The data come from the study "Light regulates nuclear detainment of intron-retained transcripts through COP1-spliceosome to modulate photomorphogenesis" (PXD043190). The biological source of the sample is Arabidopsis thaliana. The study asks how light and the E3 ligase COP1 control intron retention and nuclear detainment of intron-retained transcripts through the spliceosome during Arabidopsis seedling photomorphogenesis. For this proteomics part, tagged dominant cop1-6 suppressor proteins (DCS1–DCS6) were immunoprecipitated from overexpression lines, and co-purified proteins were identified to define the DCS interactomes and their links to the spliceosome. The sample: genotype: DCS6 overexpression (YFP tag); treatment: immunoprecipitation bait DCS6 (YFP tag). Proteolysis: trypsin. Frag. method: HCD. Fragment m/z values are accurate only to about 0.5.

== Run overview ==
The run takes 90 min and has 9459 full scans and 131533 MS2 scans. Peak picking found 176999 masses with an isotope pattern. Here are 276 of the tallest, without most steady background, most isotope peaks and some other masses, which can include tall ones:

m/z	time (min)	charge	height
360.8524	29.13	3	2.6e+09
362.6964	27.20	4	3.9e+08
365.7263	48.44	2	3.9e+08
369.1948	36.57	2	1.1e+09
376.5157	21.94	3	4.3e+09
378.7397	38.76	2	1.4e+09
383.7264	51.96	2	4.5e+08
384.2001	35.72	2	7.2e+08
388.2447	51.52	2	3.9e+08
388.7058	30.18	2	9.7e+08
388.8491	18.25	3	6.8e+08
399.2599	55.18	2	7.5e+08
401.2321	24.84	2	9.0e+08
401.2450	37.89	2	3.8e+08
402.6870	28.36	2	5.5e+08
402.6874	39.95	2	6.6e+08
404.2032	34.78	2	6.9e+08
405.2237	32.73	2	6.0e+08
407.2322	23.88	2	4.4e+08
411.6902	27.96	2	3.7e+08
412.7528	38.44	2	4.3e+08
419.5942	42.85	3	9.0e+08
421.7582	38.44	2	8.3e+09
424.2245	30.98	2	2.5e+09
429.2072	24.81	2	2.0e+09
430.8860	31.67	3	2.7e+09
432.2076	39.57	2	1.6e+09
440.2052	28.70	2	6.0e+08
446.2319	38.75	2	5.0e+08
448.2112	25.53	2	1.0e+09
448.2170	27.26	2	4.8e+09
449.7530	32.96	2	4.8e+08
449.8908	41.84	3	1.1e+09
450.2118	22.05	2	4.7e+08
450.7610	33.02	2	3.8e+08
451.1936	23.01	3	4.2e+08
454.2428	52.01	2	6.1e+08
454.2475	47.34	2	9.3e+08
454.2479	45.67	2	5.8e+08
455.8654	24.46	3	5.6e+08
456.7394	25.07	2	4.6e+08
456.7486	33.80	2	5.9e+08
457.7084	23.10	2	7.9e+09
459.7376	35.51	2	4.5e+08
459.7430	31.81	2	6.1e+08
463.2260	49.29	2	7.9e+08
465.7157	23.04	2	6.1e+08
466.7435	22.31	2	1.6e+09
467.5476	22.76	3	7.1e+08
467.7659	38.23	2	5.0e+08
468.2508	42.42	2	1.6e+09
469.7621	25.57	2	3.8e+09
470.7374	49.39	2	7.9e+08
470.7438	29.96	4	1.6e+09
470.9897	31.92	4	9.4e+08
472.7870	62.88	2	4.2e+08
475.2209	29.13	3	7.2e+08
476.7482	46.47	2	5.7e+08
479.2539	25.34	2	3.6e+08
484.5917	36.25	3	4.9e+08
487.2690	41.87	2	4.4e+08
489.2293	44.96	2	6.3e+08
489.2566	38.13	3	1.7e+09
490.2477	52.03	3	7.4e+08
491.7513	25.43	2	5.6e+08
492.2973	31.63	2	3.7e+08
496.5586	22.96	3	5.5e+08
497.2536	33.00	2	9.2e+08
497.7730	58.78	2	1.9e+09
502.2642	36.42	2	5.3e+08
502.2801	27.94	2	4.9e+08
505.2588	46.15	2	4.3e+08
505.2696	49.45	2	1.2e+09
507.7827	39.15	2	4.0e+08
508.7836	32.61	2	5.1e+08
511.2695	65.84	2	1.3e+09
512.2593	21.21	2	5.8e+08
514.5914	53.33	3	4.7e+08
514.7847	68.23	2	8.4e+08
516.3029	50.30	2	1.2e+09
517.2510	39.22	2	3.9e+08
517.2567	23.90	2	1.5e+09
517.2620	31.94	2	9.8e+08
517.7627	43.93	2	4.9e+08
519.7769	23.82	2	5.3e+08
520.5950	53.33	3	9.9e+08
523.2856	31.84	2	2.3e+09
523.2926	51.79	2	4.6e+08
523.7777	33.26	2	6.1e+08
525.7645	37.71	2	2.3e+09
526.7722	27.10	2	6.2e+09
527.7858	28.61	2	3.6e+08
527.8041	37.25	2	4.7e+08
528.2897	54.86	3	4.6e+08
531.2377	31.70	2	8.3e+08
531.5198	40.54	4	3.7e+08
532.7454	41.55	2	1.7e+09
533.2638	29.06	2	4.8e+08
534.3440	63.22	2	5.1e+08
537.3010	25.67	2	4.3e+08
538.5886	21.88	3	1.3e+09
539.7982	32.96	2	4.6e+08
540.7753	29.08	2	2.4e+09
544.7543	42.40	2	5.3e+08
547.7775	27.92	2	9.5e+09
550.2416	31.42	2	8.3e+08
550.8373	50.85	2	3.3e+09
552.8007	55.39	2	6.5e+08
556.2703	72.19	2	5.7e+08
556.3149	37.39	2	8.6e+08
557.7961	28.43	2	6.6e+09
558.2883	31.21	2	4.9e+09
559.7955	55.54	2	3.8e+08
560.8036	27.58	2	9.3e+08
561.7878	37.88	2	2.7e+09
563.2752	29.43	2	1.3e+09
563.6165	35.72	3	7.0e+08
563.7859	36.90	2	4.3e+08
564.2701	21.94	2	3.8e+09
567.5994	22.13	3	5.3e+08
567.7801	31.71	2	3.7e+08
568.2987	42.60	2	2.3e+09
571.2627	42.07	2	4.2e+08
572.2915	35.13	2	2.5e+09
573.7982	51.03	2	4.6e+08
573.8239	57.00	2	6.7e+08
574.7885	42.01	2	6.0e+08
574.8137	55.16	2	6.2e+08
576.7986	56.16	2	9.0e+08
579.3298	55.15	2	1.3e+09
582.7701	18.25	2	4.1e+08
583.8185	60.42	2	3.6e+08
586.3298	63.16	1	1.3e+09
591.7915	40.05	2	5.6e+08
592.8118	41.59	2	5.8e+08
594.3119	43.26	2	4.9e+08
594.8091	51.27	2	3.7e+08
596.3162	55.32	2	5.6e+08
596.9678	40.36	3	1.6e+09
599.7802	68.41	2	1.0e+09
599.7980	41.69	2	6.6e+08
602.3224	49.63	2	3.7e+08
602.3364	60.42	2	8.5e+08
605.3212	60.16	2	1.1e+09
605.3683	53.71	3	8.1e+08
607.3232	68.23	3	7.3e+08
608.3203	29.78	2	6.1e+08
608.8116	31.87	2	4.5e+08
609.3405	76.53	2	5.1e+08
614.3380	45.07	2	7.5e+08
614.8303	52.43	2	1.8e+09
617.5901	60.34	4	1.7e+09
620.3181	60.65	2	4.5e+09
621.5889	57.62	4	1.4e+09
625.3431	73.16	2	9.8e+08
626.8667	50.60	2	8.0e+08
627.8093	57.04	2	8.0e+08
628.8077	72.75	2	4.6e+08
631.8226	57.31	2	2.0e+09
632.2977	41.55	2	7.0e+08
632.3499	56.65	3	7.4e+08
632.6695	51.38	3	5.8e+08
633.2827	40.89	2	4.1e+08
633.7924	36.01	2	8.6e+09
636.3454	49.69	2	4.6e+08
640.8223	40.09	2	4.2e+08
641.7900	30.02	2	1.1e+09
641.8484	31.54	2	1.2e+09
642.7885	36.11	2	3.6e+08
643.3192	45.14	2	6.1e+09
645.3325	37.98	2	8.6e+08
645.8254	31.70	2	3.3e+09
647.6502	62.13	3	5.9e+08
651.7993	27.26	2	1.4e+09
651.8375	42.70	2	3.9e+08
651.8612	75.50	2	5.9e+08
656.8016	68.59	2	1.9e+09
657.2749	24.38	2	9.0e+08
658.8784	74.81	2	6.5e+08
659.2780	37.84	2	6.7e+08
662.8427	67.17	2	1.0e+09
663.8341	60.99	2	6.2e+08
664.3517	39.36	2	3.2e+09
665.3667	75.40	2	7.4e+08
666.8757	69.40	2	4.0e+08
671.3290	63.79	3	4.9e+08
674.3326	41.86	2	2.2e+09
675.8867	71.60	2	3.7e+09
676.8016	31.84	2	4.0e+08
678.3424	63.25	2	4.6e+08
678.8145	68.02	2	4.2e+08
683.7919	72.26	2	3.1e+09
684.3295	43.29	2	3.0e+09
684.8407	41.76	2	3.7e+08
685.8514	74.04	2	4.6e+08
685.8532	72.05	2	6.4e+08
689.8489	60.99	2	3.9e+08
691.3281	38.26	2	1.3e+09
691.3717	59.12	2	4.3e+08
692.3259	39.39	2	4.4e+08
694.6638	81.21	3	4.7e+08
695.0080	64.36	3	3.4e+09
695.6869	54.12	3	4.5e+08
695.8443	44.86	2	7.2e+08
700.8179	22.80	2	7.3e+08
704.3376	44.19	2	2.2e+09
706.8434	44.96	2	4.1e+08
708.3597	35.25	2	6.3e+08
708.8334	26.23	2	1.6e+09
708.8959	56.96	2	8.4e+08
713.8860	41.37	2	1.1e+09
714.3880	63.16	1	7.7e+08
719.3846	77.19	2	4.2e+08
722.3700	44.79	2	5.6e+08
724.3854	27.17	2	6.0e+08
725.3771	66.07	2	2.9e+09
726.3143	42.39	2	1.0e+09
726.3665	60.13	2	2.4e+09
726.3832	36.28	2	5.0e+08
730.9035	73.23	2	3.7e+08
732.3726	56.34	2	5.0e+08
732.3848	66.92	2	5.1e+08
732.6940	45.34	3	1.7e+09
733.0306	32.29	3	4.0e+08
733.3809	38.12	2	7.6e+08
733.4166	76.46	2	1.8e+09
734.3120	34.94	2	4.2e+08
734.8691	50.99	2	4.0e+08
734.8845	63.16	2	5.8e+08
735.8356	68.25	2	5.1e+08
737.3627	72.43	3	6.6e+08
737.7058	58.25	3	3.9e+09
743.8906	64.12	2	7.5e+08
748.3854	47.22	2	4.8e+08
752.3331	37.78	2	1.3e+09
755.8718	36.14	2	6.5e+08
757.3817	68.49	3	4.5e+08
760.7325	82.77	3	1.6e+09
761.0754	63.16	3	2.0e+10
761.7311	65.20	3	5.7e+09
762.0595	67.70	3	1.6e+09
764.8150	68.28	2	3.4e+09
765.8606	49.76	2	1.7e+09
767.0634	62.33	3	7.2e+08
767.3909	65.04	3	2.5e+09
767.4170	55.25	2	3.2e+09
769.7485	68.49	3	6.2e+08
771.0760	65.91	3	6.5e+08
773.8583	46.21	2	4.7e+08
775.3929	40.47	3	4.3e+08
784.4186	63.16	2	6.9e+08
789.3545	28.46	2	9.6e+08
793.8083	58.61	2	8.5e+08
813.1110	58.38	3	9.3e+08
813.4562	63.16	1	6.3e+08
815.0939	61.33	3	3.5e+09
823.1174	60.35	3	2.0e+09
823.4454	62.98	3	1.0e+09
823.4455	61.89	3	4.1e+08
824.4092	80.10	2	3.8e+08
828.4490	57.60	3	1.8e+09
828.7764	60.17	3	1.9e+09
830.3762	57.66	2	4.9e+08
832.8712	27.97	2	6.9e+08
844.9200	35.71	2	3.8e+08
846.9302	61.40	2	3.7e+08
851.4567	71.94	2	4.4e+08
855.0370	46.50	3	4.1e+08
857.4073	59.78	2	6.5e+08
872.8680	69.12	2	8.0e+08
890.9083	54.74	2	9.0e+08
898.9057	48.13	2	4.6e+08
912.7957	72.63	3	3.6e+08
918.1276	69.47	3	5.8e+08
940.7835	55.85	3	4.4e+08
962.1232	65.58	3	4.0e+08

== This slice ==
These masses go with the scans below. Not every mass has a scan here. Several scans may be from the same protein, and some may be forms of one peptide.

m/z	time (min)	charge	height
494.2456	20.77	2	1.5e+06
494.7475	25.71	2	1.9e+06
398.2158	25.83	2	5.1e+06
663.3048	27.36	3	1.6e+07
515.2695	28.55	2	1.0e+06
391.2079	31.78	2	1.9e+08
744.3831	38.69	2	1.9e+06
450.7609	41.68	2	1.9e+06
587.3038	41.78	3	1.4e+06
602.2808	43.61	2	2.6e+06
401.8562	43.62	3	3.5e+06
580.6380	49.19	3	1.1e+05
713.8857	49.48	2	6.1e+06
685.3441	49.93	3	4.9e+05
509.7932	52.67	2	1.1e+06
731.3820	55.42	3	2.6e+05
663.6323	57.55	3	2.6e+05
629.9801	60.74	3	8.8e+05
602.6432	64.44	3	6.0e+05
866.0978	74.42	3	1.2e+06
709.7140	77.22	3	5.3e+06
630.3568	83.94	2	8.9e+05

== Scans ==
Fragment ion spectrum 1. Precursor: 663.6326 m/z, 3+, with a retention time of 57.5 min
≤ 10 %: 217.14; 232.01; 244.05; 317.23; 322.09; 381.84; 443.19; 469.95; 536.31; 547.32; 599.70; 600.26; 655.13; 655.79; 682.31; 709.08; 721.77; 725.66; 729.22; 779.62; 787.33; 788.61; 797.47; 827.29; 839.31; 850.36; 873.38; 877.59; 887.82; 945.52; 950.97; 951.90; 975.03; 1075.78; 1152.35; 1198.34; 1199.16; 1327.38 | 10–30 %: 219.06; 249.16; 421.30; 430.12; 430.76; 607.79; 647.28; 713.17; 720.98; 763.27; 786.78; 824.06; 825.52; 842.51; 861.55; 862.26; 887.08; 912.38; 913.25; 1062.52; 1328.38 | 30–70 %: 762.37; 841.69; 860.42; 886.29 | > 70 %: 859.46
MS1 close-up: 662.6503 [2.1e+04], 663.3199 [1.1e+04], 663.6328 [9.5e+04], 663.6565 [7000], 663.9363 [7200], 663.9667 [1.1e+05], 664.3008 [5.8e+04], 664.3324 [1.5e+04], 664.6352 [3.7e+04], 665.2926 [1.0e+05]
Peak assignments: {"y2 +FR": 322.09, "y3 +V": 421.30, "y4 +D": 536.31, "y6 +PE": 762.37, "y6(2+)": 381.84, "y7 +P": 859.46, "y10(2+) +HSD": 599.70, "y11 +E": 1327.38, "y12(2+) +I": 720.98, "y13(2+) +M": 786.78, "y14(2+) +Q": 850.36, "y15(2+) +A": 886.29, "b2 +SM": 219.06, "y5-18": 647.28, "y14-18(2+)": 841.69, "b15-18(2+)": 825.52, "y6 iso1": 763.27, "y7 iso1": 860.42}
Possible identities: {"SMAQMIEHSDPPEDVFR": "99%"}
Protein: Ubiquitin-like domain-containing protein (Q9FH07)

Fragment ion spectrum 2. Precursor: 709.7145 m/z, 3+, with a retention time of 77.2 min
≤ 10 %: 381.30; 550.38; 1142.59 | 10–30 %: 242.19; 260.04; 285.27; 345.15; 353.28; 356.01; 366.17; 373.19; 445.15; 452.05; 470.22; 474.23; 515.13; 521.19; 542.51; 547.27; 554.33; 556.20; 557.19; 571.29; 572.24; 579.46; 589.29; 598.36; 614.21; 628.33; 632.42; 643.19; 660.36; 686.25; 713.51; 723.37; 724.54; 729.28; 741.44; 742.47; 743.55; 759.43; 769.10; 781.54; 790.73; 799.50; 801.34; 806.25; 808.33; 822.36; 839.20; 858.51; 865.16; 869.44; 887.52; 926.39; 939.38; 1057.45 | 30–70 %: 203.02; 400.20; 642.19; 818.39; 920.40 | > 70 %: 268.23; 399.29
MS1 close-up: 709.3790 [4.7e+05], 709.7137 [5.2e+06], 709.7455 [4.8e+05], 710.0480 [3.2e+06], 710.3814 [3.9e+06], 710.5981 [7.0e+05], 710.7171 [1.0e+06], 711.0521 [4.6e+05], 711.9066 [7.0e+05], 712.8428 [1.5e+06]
Peak assignments: {"y4": 399.29, "b3 +TTG": 260.04, "b4 +L": 373.19, "b5 +T": 474.23, "b6 +D": 589.29, "b7 +A": 660.36, "b8 +V": 759.43, "b9 +Q": 887.52, "b17(2+)": 808.33, "b18(2+) +I": 865.16, "y4-18": 381.30, "b6-18": 571.29, "b8-18": 741.44, "b9-18": 869.44, "b17-18(2+)": 799.50, "y2 or b2": 203.02, "y4 iso1": 400.20, "b8-18 iso1": 742.47}
Possible identities: {"TTGLTDAVQTGTGQLNGIPVAL": "90%"}
Protein: Acetyl-coenzyme A carboxylase carboxyl transferase subunit beta, chloroplastic (accD, P56765)

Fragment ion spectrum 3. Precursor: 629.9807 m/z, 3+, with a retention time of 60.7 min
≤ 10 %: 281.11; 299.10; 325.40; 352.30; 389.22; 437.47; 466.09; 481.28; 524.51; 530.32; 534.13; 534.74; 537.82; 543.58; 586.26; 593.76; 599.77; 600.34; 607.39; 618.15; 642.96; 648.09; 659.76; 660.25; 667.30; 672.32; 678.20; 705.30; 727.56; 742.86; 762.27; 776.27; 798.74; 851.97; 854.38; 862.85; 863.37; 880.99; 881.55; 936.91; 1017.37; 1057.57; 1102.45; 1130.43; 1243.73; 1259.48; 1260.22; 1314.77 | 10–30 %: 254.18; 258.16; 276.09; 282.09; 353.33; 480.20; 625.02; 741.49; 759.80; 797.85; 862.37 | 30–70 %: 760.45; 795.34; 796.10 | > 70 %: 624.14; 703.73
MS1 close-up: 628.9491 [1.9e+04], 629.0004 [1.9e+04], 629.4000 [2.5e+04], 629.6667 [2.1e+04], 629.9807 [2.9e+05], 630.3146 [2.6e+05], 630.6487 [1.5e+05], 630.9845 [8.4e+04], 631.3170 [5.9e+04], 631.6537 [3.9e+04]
Peak assignments: {"y2 +EK": 276.09, "y3 +L": 389.22, "y5 +PW": 672.32, "y7(2+) +RM": 480.20, "y8(2+) +D": 537.82, "y10(2+) +DE": 659.76, "y11(2+) +S": 703.73, "y12(2+) +L": 759.80, "y13(2+) +A": 795.34, "y14(2+) +I": 851.97, "b3 +QGI": 299.10, "y2-18": 258.16, "b3-18": 281.11, "b3-17": 282.09, "b4-18": 352.30, "b7-18": 667.30, "b10-18(2+)": 534.13, "b13-18(2+)": 741.49, "b14-18(2+)": 797.85, "b15-18(2+)": 862.37, "prec-18(3+)": 624.14}
Possible identities: {"QGIALSDEDRMPWLEK": "99%"}
Protein: Gluconokinase (At2g16790, Q9SLE0)

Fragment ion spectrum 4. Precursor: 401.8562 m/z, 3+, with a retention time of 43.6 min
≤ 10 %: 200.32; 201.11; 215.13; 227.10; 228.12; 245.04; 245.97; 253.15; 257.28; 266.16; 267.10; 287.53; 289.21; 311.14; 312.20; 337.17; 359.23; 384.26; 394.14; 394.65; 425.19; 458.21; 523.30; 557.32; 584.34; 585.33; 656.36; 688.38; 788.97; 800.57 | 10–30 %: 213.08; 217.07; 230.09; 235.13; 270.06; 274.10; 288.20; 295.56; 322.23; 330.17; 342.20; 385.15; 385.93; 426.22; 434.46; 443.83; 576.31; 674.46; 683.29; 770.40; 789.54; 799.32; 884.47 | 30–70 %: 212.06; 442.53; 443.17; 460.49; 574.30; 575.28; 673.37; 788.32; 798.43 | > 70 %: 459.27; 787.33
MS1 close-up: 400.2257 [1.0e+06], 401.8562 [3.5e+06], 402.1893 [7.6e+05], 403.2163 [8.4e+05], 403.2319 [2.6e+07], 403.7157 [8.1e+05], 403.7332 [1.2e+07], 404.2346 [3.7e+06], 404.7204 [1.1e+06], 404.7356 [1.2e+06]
Peak assignments: {"y2 +FR": 322.23, "y3 +H": 459.27, "y4 +D": 574.30, "y5 +V": 673.37, "y5(2+)": 337.17, "y6 +N": 787.33, "y6(2+)": 394.14, "y7 +P": 884.47, "y7(2+)": 442.53, "b5(2+)": 266.16, "y4-17": 557.32, "y5-17": 656.36, "y6-17": 770.40, "y5 iso1": 674.46, "y6 iso1": 788.32}
Possible identities: {"GDFPNVDHFR": "99%"}
Protein: EH domain-containing protein 1 (EHD1, Q94CF0)

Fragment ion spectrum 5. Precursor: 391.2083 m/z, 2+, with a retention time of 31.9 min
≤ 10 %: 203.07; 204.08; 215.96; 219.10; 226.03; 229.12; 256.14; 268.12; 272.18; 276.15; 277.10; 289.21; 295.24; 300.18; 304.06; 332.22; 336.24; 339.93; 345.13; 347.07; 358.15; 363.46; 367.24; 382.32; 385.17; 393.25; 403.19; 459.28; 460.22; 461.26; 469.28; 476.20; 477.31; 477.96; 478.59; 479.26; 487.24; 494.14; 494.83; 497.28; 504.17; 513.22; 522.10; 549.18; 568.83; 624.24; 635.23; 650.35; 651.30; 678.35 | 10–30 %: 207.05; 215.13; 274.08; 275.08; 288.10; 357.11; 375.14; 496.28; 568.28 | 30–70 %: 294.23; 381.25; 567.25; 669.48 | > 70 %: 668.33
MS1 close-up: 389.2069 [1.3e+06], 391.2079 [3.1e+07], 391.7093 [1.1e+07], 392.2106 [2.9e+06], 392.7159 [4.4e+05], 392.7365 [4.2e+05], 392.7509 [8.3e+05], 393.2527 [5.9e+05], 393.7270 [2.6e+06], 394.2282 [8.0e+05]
Peak assignments: {"y2 +FK": 294.23, "y3 +S": 381.25, "y4 +D": 496.28, "y5 +A": 567.25, "y6 +T": 668.33, "b2 +IT": 215.13, "b6": 635.23, "y4-17": 479.26, "y6-18": 650.35, "b3-18": 268.12, "y4 iso1": 497.28, "y5 iso1": 568.28, "y6 iso1": 669.48}
Possible identities: {"ITADSFK": "99%"}
Protein: Protein PHOX3 (PHOX3, F4K487)

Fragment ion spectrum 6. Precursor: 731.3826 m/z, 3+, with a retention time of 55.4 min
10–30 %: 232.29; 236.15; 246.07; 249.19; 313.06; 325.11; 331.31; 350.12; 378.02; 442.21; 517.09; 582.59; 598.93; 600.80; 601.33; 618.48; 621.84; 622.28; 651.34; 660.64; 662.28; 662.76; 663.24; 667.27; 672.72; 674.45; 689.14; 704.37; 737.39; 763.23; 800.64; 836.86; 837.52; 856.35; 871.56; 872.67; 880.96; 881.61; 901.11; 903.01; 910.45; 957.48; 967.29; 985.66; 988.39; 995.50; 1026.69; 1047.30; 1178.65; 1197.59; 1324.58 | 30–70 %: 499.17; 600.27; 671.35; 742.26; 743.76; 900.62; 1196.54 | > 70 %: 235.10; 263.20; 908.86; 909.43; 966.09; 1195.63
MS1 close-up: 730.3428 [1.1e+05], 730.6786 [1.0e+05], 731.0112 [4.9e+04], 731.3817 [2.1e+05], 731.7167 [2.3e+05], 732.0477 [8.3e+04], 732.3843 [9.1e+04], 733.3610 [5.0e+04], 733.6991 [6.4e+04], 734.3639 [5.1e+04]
Peak assignments: {"y2 +GR": 232.29, "y4 +PI": 442.21, "y5 +G": 499.17, "y6 +T": 600.27, "y7 +A": 671.35, "y8 +A": 742.26, "y12": 1195.63, "y13(2+) +K": 662.28, "y15(2+) +SD": 763.23, "y16(2+) +F": 836.86, "y18(2+) +GS": 908.86, "y20(2+) +YI": 1047.30, "b2 +VY": 263.20, "b6": 667.27, "a2": 235.10, "y9 or y17-18(2+)": 871.56, "y12 iso1": 1196.54}
Possible identities: {"VYIGSFSDKPINEAATGPIGR": "99%"}
Protein: EH domain-containing protein 1 (EHD1, Q94CF0)

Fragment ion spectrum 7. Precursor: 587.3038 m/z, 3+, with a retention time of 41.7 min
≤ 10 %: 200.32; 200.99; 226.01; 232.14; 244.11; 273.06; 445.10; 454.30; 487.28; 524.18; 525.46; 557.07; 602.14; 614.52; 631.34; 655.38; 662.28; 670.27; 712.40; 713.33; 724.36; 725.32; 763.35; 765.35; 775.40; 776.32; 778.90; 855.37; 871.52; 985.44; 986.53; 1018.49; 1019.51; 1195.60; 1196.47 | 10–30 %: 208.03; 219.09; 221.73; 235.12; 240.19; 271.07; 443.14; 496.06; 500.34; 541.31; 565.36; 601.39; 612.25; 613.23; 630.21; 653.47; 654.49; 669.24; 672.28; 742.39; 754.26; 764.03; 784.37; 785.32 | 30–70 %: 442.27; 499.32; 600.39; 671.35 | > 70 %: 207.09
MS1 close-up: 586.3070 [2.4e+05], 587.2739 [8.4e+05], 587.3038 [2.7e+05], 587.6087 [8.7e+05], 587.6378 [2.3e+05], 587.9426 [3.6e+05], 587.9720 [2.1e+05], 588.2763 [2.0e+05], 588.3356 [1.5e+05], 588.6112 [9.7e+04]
Relative to scan 6, the neutral mass is about 432.24 Da lighter. Shared peaks include scan 6's y2, y4, y5, y6, y7, y8, y12 and y15(2+). Shifted by that mass: that scan's b6 to 235.12 (b2 here).
Peak assignments: {"y2 +GR": 232.14, "y4 +PI": 442.27, "y4(2+)": 221.73, "y5 +G": 499.32, "y6 +T": 600.39, "y7 +A": 671.35, "y8 +A": 742.39, "y9 +E": 871.52, "y10 +N": 985.44, "y12 +PI": 1195.60, "y15(2+) +SDK": 763.35, "b2 +SF": 235.12, "b5 +SDK": 565.36, "b6 +P": 662.28, "b7 +I": 775.40, "b8(2+) +N": 445.10, "b9 +E": 1018.49, "b15(2+)": 765.35, "b16-18(2+)": 784.37, "a2": 207.09, "y13-18(2+) or y7-18": 653.47, "y4 iso1": 443.14, "y5 iso1": 500.34, "y6 iso1": 601.39, "y7 iso1": 672.28, "y12 iso1": 1196.47}
Possible identities: {"SFSDKPINEAATGPIGR": "99%"}
Protein: EH domain-containing protein 1 (EHD1, Q94CF0)

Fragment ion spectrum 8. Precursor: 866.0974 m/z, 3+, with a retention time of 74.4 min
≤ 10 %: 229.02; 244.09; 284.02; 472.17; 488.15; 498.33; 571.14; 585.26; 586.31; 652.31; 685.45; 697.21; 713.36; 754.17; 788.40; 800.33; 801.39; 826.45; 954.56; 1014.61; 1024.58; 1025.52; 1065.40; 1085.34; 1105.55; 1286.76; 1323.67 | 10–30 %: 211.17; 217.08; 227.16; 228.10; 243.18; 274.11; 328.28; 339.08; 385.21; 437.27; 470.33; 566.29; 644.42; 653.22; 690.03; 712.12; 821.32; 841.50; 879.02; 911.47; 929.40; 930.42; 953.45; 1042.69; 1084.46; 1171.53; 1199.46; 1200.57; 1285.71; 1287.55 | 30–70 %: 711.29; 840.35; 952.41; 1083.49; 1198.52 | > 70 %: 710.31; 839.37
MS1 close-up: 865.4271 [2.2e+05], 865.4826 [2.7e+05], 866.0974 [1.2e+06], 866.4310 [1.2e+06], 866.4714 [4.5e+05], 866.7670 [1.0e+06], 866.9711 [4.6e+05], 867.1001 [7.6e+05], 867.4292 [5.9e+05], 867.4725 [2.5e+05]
Peak assignments: {"y2 +VR": 274.11, "y3 +Y": 437.27, "y4 +E": 566.29, "y5 +S": 653.22, "y6 +G": 710.31, "y7 +E": 839.37, "y8 +I": 952.41, "y9 +M": 1083.49, "y10 +D": 1198.52, "b2 +IL": 227.16, "b3 +T": 328.28, "b4 +G": 385.21, "b5 +L": 498.33, "b8 +TDS": 801.39, "b9 +Q": 929.40, "b10 +L": 1042.69, "b11 +E": 1171.53, "b11(2+)": 586.31, "b12 +N": 1285.71, "y7-18": 821.32, "y9-18": 1065.40, "b9-18": 911.47, "b10-18": 1024.58, "a5": 470.33, "a10": 1014.61, "y6 iso1": 711.29, "y7 iso1": 840.35, "y8 iso1": 953.45, "y9 iso1": 1084.46, "y10 iso1": 1199.46, "b12 iso1": 1286.76}
Possible identities: {"ILTGLTDSQLENLDMIEGSEYVR": "99%"}
Protein: Protein AIG2 B (AIG2B, Q9MBH2)

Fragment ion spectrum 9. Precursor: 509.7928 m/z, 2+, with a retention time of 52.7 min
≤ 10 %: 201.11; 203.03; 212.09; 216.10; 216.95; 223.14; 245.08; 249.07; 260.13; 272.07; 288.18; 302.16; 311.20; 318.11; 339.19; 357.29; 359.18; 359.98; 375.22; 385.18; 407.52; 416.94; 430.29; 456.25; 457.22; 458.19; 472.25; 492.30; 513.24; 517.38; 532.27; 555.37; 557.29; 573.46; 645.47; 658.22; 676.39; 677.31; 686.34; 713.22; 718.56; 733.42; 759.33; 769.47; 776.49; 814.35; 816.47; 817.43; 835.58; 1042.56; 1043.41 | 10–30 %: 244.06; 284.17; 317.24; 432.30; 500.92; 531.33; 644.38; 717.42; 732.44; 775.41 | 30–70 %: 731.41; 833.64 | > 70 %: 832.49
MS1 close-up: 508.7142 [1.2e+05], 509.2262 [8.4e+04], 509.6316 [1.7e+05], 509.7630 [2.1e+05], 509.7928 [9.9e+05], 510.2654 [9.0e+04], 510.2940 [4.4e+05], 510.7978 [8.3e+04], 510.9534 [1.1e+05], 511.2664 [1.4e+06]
Peak assignments: {"y3 +GLK": 317.24, "y4 +D": 432.30, "y5 +V": 531.33, "y6 +I": 644.38, "y7 +S": 731.41, "y8 +T": 832.49, "b3 +SVT": 288.18, "b4 +S": 375.22, "b8": 759.33, "y5-18": 513.24, "prec-18(2+)": 500.92, "y5 iso1": 532.27, "y6 iso1": 645.47, "y7 iso1": 732.44, "y8 iso1": 833.64}
Possible identities: {"SVTSIVDGLK": "99%"}
Protein: EH domain-containing protein 1 (EHD1, Q94CF0)

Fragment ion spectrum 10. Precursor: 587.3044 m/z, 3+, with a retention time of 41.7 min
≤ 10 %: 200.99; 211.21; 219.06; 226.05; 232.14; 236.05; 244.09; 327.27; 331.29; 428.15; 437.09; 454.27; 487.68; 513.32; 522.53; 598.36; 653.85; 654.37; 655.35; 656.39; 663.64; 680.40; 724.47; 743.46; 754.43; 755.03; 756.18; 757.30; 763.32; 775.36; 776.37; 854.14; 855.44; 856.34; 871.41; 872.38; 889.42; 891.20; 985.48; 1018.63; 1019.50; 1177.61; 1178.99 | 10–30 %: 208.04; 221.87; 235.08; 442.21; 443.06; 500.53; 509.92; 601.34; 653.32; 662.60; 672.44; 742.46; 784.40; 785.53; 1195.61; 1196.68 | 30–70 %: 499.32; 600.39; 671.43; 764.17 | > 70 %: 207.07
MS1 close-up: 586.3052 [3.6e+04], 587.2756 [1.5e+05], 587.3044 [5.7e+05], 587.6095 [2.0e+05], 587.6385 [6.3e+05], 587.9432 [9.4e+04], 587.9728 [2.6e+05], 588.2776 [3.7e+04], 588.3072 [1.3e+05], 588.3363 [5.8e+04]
The same precursor as scan 7 and at about the same time. The peaks in common include that scan's y4(2+), y5, y6, y7, y8, y10, y12 and y15(2+).
Peak assignments: {"y2 +GR": 232.14, "y4 +PI": 442.21, "y4(2+)": 221.87, "y5 +G": 499.32, "y6 +T": 600.39, "y7 +A": 671.43, "y8 +A": 742.46, "y10 +NE": 985.48, "y12 +PI": 1195.61, "y12(2+)": 598.36, "y13(2+) +K": 662.60, "y15(2+) +SD": 763.32, "b2 +SF": 235.08, "b4 +SD": 437.09, "b7 +KPI": 775.36, "b8 +N": 889.42, "b9 +E": 1018.63, "b9(2+)": 509.92, "y3-18": 327.27, "y8-18": 724.47, "y12-18": 1177.61, "y15-18(2+)": 754.43, "b16-18(2+)": 784.40, "a2": 207.07, "y7-18 or y13-18(2+)": 653.32, "y6 iso1": 601.34, "y7 iso1": 672.44, "y8 iso1": 743.46, "b9 iso1": 1019.50, "y12 iso1": 1196.68}
Possible identities: {"SFSDKPINEAATGPIGR": "99%"}
Protein: EH domain-containing protein 1 (EHD1, Q94CF0)

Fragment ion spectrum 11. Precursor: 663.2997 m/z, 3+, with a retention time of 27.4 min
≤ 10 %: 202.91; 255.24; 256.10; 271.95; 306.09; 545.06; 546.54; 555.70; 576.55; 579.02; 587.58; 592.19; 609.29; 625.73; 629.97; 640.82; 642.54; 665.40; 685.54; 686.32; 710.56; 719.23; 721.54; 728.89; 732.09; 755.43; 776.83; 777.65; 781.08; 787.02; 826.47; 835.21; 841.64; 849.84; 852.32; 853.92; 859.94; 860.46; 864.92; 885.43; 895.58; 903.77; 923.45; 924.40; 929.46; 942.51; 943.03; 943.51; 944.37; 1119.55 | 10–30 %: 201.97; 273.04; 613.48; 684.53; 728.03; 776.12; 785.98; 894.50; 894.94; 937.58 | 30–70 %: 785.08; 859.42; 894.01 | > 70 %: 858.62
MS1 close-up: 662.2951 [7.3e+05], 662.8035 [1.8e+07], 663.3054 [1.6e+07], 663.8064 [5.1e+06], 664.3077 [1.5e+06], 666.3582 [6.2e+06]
Peak assignments: {"y5": 592.19, "y6 +Y": 755.43, "y7 +A": 826.47, "y8 +P": 923.45, "y11(2+) +SNR": 640.82, "y12(2+) +S": 684.53, "y13(2+) +S": 728.03, "y14(2+) +N": 785.08, "y15(2+) +F": 858.62, "y16(2+) +A": 894.01, "y17(2+) +S": 937.58, "b2 +NS": 201.97, "b3 +A": 273.04, "y14-18(2+) or y14-17(2+)": 776.12, "y8 iso1": 924.40}
Possible identities: {"NSAFNSSSNRPAYSSQDR": "99%"}
Protein: Villin-2 (VLN2, O81644)

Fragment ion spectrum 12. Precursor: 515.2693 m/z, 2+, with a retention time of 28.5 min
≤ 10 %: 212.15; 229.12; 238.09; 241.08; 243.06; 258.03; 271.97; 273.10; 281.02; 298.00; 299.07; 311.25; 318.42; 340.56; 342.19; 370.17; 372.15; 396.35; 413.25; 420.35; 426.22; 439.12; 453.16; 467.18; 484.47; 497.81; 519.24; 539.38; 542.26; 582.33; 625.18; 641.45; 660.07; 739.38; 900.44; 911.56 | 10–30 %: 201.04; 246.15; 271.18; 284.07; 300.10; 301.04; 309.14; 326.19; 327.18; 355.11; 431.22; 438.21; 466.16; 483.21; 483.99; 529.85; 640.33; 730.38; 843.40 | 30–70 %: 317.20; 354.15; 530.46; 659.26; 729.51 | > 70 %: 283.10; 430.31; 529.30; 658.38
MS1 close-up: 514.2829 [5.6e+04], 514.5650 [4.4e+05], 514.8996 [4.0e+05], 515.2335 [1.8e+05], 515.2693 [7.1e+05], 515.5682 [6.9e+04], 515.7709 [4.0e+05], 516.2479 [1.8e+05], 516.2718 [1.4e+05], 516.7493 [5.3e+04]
Peak assignments: {"y2 +AR": 246.15, "y3 +A": 317.20, "y4 +I": 430.31, "y5 +V": 529.30, "y6 +E": 658.38, "y7 +A": 729.51, "y8 +N": 843.40, "y9 +G": 900.44, "b3 +EGN": 301.04, "b4 +A": 372.15, "y2-17": 229.12, "y3-17": 300.10, "y6-18": 640.33, "b3-18": 283.10, "b4-18": 354.15, "b5-18": 483.21, "b6-18": 582.33, "a3": 273.10, "y4-17 or y8-18(2+)": 413.25, "y4 iso1": 431.22, "y6 iso1": 659.26, "y7 iso1": 730.38}
Possible identities: {"EGNAEVIAAR": "99%"}
Protein: Gluconokinase (At2g16790, Q9SLE0)

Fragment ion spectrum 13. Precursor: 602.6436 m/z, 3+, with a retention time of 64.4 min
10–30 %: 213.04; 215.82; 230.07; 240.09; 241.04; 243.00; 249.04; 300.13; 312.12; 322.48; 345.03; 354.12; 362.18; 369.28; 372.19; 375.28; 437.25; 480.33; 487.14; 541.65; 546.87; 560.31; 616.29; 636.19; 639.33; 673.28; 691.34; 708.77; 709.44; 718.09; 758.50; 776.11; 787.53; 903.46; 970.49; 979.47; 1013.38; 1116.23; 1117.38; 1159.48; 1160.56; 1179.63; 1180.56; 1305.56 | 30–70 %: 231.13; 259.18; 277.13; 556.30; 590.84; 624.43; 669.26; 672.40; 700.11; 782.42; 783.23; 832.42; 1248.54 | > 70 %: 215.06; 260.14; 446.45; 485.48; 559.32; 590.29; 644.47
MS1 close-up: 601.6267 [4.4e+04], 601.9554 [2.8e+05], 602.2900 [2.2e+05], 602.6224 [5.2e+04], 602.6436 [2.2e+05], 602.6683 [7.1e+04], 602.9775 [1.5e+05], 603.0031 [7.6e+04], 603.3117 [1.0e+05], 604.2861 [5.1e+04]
Peak assignments: {"y2 +LK": 260.14, "y3 +D": 375.28, "y4 +A": 446.45, "y5 +L": 559.32, "y6 +L": 672.40, "y7 +D": 787.53, "y10 +EQD": 1159.48, "y11(2+) +K": 644.47, "y12(2+) +E": 708.77, "y13(2+) +F": 782.42, "b2 +EL": 243.00, "b10(2+)": 624.43, "b3-18": 372.19, "a2": 215.06, "a3": 362.18, "y5 iso1": 560.31, "y10 iso1": 1160.56}
Possible identities: {"ELFEKEQDDLLADLK": "99%"}
Protein: EH domain-containing protein 1 (EHD1, Q94CF0)

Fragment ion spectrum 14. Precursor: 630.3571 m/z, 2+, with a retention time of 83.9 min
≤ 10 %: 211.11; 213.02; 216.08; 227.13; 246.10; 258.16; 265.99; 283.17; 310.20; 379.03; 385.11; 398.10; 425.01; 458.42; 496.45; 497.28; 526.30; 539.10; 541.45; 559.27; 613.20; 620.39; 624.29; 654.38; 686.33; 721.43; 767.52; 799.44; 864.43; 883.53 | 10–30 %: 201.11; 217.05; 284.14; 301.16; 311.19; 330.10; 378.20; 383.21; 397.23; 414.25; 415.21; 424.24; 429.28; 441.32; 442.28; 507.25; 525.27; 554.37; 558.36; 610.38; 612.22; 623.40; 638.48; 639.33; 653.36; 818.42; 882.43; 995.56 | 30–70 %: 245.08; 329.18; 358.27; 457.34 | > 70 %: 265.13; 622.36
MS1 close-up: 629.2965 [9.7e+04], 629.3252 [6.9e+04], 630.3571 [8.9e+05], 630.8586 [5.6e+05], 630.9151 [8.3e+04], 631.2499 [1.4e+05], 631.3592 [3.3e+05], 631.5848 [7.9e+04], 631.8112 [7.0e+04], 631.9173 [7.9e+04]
Peak assignments: {"y2 +VM(ox)": 265.13, "y3 +I": 378.20, "y4 +F": 525.27, "y5 +P": 622.36, "y6 +V": 721.43, "y7 +P": 818.42, "b3 +IGS": 258.16, "b4 +A": 329.18, "b5 +L": 442.28, "b7 +PV": 638.48, "b9 +PF": 882.43, "b10 +I": 995.56, "y4-18": 507.25, "b4-18": 311.19, "b5-18": 424.24, "b7-18": 620.39, "b9-18": 864.43, "a4": 301.16, "a5": 414.25, "a7": 610.38, "y4 iso1": 526.30, "y5 iso1": 623.40, "b9 iso1": 883.53}
Possible identities: {"IGSALPVPFIVM(ox)": "99%"}
Protein: Uncharacterized protein F17J6.9 (F17J6.9, Q9C6Q0)

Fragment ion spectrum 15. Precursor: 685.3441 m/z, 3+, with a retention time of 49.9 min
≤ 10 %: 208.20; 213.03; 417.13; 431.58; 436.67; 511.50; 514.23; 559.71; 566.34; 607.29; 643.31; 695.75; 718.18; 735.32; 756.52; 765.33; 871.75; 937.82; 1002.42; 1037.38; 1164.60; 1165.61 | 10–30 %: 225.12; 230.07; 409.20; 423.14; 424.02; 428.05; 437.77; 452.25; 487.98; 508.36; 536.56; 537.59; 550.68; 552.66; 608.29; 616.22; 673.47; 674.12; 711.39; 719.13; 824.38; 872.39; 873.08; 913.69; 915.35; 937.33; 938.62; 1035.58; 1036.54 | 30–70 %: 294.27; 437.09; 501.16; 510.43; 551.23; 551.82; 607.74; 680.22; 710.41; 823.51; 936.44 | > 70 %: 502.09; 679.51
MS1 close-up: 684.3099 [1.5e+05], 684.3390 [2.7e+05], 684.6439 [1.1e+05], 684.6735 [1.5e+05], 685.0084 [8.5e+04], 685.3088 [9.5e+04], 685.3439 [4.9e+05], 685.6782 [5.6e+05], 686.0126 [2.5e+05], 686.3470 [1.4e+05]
Peak assignments: {"y2 +FK": 294.27, "y3 +D": 409.20, "y4 +V": 508.36, "y6 +SD": 710.41, "y7 +I": 823.51, "y8 +L": 936.44, "y9 +V": 1035.58, "y10 +E": 1164.60, "b2 +QT": 230.07, "b9(2+)": 510.43, "b10(2+) +V": 559.71, "b11(2+) +L": 616.22, "b7-18": 735.32, "prec-18(3+)": 679.51, "y6 iso1": 711.39, "y7 iso1": 824.38, "y8 iso1": 937.33}
Possible identities: {"QTGHEISHEVLISDVDFK": "99%"}
Protein: EH domain-containing protein 1 (EHD1, Q94CF0)

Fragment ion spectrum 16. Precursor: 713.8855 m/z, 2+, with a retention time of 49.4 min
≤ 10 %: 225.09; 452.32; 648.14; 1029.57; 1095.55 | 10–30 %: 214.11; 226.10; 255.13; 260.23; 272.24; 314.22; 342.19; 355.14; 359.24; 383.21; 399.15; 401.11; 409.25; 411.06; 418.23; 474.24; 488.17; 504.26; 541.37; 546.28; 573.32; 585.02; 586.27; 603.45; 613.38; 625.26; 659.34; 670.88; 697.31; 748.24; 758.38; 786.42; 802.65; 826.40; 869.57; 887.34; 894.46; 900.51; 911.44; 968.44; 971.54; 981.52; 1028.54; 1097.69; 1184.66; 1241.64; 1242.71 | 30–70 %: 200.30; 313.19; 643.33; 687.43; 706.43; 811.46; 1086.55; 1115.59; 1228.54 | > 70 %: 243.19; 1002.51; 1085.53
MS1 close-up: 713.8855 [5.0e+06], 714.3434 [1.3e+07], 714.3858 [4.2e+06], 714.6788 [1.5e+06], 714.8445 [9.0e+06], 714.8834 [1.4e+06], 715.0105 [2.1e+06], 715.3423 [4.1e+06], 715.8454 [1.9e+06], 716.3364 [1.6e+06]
Peak assignments: {"y2 +LK": 260.23, "y3 +V": 359.24, "y4 +D": 474.24, "y5 +V": 573.32, "y6 +N": 687.43, "y7 +V": 786.42, "y8 +N": 900.51, "y9 +A": 971.54, "y10 +G": 1028.54, "y11 +G": 1085.53, "y12 +V": 1184.66, "y13 +G": 1241.64, "b3 +NAG": 243.19, "b4 +V": 342.19, "b5 +G": 399.15, "b3-18": 225.09, "b3-17": 226.10, "a10": 826.40, "y10 iso1": 1029.57, "y11 iso1": 1086.55, "y13 iso1": 1242.71}
Possible identities: {"NAGVGGANVNVDVLK": "99%"}
Protein: T1N6.22 protein (T1N6.22, Q9LQ75)

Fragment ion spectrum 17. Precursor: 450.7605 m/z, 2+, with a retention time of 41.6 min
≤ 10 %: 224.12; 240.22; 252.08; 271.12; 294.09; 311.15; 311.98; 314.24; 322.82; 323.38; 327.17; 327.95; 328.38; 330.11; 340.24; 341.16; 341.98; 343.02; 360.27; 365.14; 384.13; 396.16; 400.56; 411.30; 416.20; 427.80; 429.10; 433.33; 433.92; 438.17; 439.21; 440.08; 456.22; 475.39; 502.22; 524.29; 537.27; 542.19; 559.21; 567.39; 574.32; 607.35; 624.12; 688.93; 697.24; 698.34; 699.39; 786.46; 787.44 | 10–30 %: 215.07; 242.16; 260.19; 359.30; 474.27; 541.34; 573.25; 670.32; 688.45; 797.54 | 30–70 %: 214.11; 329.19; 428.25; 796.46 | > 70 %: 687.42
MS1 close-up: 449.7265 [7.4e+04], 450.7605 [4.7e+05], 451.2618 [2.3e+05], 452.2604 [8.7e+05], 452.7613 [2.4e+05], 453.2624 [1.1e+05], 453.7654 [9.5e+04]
Relative to scan 16, this peptide measures about 526.25 Da lighter. The peaks in common include that scan's y2, y3, y4, y5, y6 and y7.
Peak assignments: {"y2 +LK": 260.19, "y3 +V": 359.30, "y4 +D": 474.27, "y5 +V": 573.25, "y6 +N": 687.42, "y7 +V": 786.46, "b2 +NV": 214.11, "y2-18": 242.16, "y6-17": 670.32, "b3-17": 311.15, "b5-18": 524.29, "y3 iso1": 360.27, "y4 iso1": 475.39, "y5 iso1": 574.32, "y6 iso1": 688.45, "y7 iso1": 787.44}
Possible identities: {"NVNVDVLK": "99%"}
Protein: T1N6.22 protein (T1N6.22, Q9LQ75)

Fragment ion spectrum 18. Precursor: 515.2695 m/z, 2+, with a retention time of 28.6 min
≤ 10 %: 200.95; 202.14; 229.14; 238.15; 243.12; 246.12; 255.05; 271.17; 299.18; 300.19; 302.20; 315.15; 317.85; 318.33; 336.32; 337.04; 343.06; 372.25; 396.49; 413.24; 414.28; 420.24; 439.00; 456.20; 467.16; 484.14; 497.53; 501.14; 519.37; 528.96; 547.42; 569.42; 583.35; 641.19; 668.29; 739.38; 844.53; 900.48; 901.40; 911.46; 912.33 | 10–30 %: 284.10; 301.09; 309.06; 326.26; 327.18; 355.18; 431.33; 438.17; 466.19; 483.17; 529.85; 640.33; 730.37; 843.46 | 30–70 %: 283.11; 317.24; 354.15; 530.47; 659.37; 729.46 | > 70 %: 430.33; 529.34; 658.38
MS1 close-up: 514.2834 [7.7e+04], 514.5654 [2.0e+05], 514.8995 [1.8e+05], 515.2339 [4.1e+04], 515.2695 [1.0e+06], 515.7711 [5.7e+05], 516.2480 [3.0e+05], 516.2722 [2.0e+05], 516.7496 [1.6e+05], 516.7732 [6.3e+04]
The same precursor as scan 12 and at about the same time. Recurring here: scan 12's y2, y3, y4, y5, y6, y7, y8 and y9.
Peak assignments: {"y2 +AR": 246.12, "y3 +A": 317.24, "y4 +I": 430.33, "y5 +V": 529.34, "y6 +E": 658.38, "y7 +A": 729.46, "y8 +N": 843.46, "y9 +G": 900.48, "b3 +EGN": 301.09, "b4 +A": 372.25, "b5 +E": 501.14, "y2-17": 229.14, "y3-18": 299.18, "y3-17": 300.19, "y6-18": 640.33, "b3-18": 283.11, "b4-18": 354.15, "b5-18": 483.17, "y4 iso1": 431.33, "y6-18 iso1": 641.19, "y6 iso1": 659.37, "y7 iso1": 730.37, "y8 iso1": 844.53, "y9 iso1": 901.40}
Possible identities: {"EGNAEVIAAR": "99%"}
Protein: Gluconokinase (At2g16790, Q9SLE0)

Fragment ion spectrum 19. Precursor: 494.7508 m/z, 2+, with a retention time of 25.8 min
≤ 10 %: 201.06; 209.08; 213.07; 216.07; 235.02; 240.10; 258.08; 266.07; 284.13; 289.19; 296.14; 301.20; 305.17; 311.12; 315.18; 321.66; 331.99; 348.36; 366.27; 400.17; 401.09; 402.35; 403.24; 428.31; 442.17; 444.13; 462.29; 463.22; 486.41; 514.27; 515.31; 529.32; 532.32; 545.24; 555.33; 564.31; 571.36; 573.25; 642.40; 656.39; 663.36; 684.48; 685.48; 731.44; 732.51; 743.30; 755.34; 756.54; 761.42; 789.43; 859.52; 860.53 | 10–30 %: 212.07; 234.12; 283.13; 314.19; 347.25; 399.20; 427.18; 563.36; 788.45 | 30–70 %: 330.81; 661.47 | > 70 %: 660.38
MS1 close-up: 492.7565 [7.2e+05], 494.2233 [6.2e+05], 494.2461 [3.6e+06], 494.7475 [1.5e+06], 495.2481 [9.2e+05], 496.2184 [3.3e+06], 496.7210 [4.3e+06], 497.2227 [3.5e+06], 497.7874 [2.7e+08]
Peak assignments: {"y2 +SK": 234.12, "y3 +I": 347.25, "y4 +D": 462.29, "y5 +T": 563.36, "y6 +P": 660.38, "y6(2+)": 330.81, "y7 +A": 731.44, "y7(2+)": 366.27, "y8 +G": 788.45, "y9 +A": 859.52, "b2 +EA": 201.06, "b3 +G": 258.08, "b8": 755.34, "y2-18": 216.07, "b3-18": 240.10, "b4-18": 311.12, "a4": 301.20, "y6-18 or b7": 642.40, "y4 iso1": 463.22, "y5 iso1": 564.31, "y6 iso1": 661.47, "y7 iso1": 732.51, "y8 iso1": 789.43}
Possible identities: {"EAGAPTDISK": "99%"}
Protein: T1N6.22 protein (T1N6.22, Q9LQ75)

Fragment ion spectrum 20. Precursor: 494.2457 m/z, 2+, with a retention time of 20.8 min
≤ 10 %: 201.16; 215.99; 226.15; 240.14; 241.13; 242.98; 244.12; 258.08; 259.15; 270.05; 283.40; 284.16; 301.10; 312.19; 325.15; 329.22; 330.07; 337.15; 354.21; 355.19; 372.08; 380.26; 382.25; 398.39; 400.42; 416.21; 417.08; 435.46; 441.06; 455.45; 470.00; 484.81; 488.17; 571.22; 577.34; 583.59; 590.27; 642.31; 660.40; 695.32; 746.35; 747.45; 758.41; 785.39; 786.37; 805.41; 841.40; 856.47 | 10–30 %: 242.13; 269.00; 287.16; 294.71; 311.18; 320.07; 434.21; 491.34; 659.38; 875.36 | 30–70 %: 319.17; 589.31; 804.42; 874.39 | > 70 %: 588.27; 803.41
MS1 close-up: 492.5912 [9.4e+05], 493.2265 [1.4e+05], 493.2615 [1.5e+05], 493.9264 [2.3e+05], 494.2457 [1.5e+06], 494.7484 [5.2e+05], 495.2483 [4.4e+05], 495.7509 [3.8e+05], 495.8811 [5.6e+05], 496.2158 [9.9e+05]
Peak assignments: {"y3 +GSR": 319.17, "y4 +N(deam)": 434.21, "y5 +G": 491.34, "y6 +P": 588.27, "y6(2+)": 294.71, "y7 +A": 659.38, "y8 +S": 746.35, "y9 +G": 803.41, "y10 +A": 874.39, "b3 +IAG": 242.13, "b4 +S": 329.22, "y4-18": 416.21, "y6-17": 571.22, "y7-17": 642.31, "y10-18": 856.47, "b4-18": 311.18, "b5-18": 382.25, "y6 iso1": 589.31, "y7 iso1": 660.40, "y9 iso1": 804.42, "y10 iso1": 875.36}
Possible identities: {"IAGSAPGN(deam)GSR": "98%"}
Protein: Mediator of RNA polymerase II transcription subunit 15a (MED15A, F4I171)

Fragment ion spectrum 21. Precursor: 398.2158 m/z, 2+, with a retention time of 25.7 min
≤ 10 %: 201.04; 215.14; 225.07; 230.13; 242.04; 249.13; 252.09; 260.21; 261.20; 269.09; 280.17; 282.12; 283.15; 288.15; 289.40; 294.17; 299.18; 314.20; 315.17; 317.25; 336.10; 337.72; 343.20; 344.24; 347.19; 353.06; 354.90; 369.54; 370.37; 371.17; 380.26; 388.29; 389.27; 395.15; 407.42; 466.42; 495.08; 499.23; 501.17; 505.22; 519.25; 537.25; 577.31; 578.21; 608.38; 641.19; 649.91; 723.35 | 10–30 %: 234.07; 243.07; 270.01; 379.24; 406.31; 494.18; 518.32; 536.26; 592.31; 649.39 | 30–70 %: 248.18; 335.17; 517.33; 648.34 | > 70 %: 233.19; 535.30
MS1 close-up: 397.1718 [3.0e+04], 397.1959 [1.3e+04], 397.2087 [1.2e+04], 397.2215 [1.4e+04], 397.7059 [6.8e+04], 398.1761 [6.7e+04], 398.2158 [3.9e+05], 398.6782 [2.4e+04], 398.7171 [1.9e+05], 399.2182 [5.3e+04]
Peak assignments: {"y2 +TK": 248.18, "y3 +S": 335.17, "y4 +A": 406.31, "y5 +E": 535.30, "y6 +I": 648.34, "b2 +FI": 261.20, "b6": 649.39, "y2-18": 230.13, "y3-18": 317.25, "y4-18": 388.29, "b2-18": 243.07, "a2": 233.19, "y4 iso1": 407.42, "y5 iso1": 536.26}
Possible identities: {"FIEASTK": "95%"}
Protein: Protein AIG2 B (AIG2B, Q9MBH2)

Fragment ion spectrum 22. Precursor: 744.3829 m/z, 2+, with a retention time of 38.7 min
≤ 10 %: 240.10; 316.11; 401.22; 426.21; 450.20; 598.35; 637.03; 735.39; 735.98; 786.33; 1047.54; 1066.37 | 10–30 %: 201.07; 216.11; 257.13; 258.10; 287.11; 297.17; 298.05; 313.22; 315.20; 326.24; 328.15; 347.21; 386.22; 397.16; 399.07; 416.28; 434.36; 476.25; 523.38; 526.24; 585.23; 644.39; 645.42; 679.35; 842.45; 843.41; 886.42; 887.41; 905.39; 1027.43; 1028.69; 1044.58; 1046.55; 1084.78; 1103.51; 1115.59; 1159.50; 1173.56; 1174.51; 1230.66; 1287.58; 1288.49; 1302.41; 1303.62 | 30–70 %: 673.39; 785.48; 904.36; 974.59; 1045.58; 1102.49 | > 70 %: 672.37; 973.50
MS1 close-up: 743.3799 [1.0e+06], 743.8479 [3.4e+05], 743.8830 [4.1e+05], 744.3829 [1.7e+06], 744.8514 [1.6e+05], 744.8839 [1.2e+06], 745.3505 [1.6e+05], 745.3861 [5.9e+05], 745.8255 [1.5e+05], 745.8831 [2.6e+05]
Peak assignments: {"y3 +AEK": 347.21, "y4 +E": 476.25, "y6 +PV": 672.37, "y7 +L": 785.48, "y8 +T": 886.42, "y9 +S": 973.50, "y10 +E": 1102.49, "y11 +A": 1173.56, "y12 +N": 1287.58, "y12(2+)": 644.39, "b2 +VT": 201.07, "b3 +N": 315.20, "b4 +A": 386.22, "b3-18": 297.17, "b6-17": 585.23, "a3": 287.11, "prec-18(2+)": 735.39, "y6 iso1": 673.39, "y7 iso1": 786.33, "y8 iso1": 887.41, "y9 iso1": 974.59, "y10 iso1": 1103.51, "y12 iso1": 1288.49}
Possible identities: {"VTNAESTLPVEAEK": "99%"}
Protein: Pentatricopeptide repeat-containing protein At5g09450, mitochondrial (At5g09450, Q94B59)

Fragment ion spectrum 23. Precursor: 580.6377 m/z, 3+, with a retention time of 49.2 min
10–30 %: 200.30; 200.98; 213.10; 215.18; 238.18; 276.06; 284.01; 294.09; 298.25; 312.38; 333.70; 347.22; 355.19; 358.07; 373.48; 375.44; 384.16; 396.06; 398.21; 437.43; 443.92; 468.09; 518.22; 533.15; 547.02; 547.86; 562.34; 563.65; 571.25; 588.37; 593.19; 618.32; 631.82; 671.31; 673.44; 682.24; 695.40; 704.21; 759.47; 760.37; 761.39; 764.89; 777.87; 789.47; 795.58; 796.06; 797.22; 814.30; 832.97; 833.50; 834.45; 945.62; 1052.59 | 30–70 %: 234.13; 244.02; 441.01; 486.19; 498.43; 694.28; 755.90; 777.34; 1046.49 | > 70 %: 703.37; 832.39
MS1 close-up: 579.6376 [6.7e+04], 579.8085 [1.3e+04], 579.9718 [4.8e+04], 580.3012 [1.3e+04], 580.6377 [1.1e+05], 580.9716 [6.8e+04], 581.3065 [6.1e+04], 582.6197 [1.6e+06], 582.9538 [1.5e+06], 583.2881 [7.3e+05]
Peak assignments: {"y2 +SK": 234.13, "y3 +I": 347.22, "y5 +QL": 588.37, "y6 +D": 703.37, "y7 +E": 832.39, "y8 +I": 945.62, "y9 +T": 1046.49, "b5(2+)": 298.25, "b6 +V": 694.28, "b7(2+) +T": 398.21, "b7-18": 777.34, "b11-18(2+)": 631.82, "b6 iso1": 695.40, "y6 iso1": 704.21}
Possible identities: {"MQHTPVTIEDQLISK": "99%"}
Protein: Protein FAM91A1 (C24_LOCUS3421, A0A5S9WLU8)

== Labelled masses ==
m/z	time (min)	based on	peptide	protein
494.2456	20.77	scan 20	IAGSAPGN(deam)GSR	MED15A
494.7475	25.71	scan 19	EAGAPTDISK	T1N6.22
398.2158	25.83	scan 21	FIEASTK	AIG2B
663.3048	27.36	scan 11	NSAFNSSSNRPAYSSQDR	VLN2
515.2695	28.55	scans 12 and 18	EGNAEVIAAR	At2g16790
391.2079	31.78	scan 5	ITADSFK	PHOX3
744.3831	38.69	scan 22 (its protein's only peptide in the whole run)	VTNAESTLPVEAEK	At5g09450 (rests on one peptide)
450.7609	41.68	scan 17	NVNVDVLK	T1N6.22
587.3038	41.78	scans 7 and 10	SFSDKPINEAATGPIGR	EHD1
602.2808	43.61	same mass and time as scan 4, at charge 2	GDFPNVDHFR	EHD1
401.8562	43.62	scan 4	GDFPNVDHFR	EHD1
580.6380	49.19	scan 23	MQHTPVTIEDQLISK	Protein FAM91A1 (A0A5S9WLU8)
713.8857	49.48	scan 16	NAGVGGANVNVDVLK	T1N6.22
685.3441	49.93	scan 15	QTGHEISHEVLISDVDFK	EHD1
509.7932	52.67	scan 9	SVTSIVDGLK	EHD1
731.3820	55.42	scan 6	VYIGSFSDKPINEAATGPIGR	EHD1
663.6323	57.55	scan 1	SMAQMIEHSDPPEDVFR	Ubiquitin-like domain-containing protein (Q9FH07)
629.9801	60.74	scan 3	QGIALSDEDRMPWLEK	At2g16790
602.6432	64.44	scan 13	ELFEKEQDDLLADLK	EHD1
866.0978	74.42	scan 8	ILTGLTDSQLENLDMIEGSEYVR	AIG2B
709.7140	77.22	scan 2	TTGLTDAVQTGTGQLNGIPVAL	accD
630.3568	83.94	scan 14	IGSALPVPFIVM(ox)	F17J6.9

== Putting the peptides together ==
- Scans 3, 12 and 18: 2 peptides of Gluconokinase (At2g16790, Q9SLE0). These scans cover residues 54-69 and 122-131 of its 189 residues.
- Scans 4, 6, 7, 9, 10, 13 and 15: 6 peptides of EH domain-containing protein 1 (EHD1, Q94CF0). These scans cover residues 84-101, 156-165, 391-426 and 494-503 of its 545 residues.
- Scans 8 and 21: 2 peptides of Protein AIG2 B (AIG2B, Q9MBH2). These scans cover residues 67-89 and 135-141 of its 169 residues.
- Scans 16, 17 and 19: 3 peptides of T1N6.22 protein (T1N6.22, Q9LQ75). These scans cover residues 122-136 and 141-150 of its 325 residues.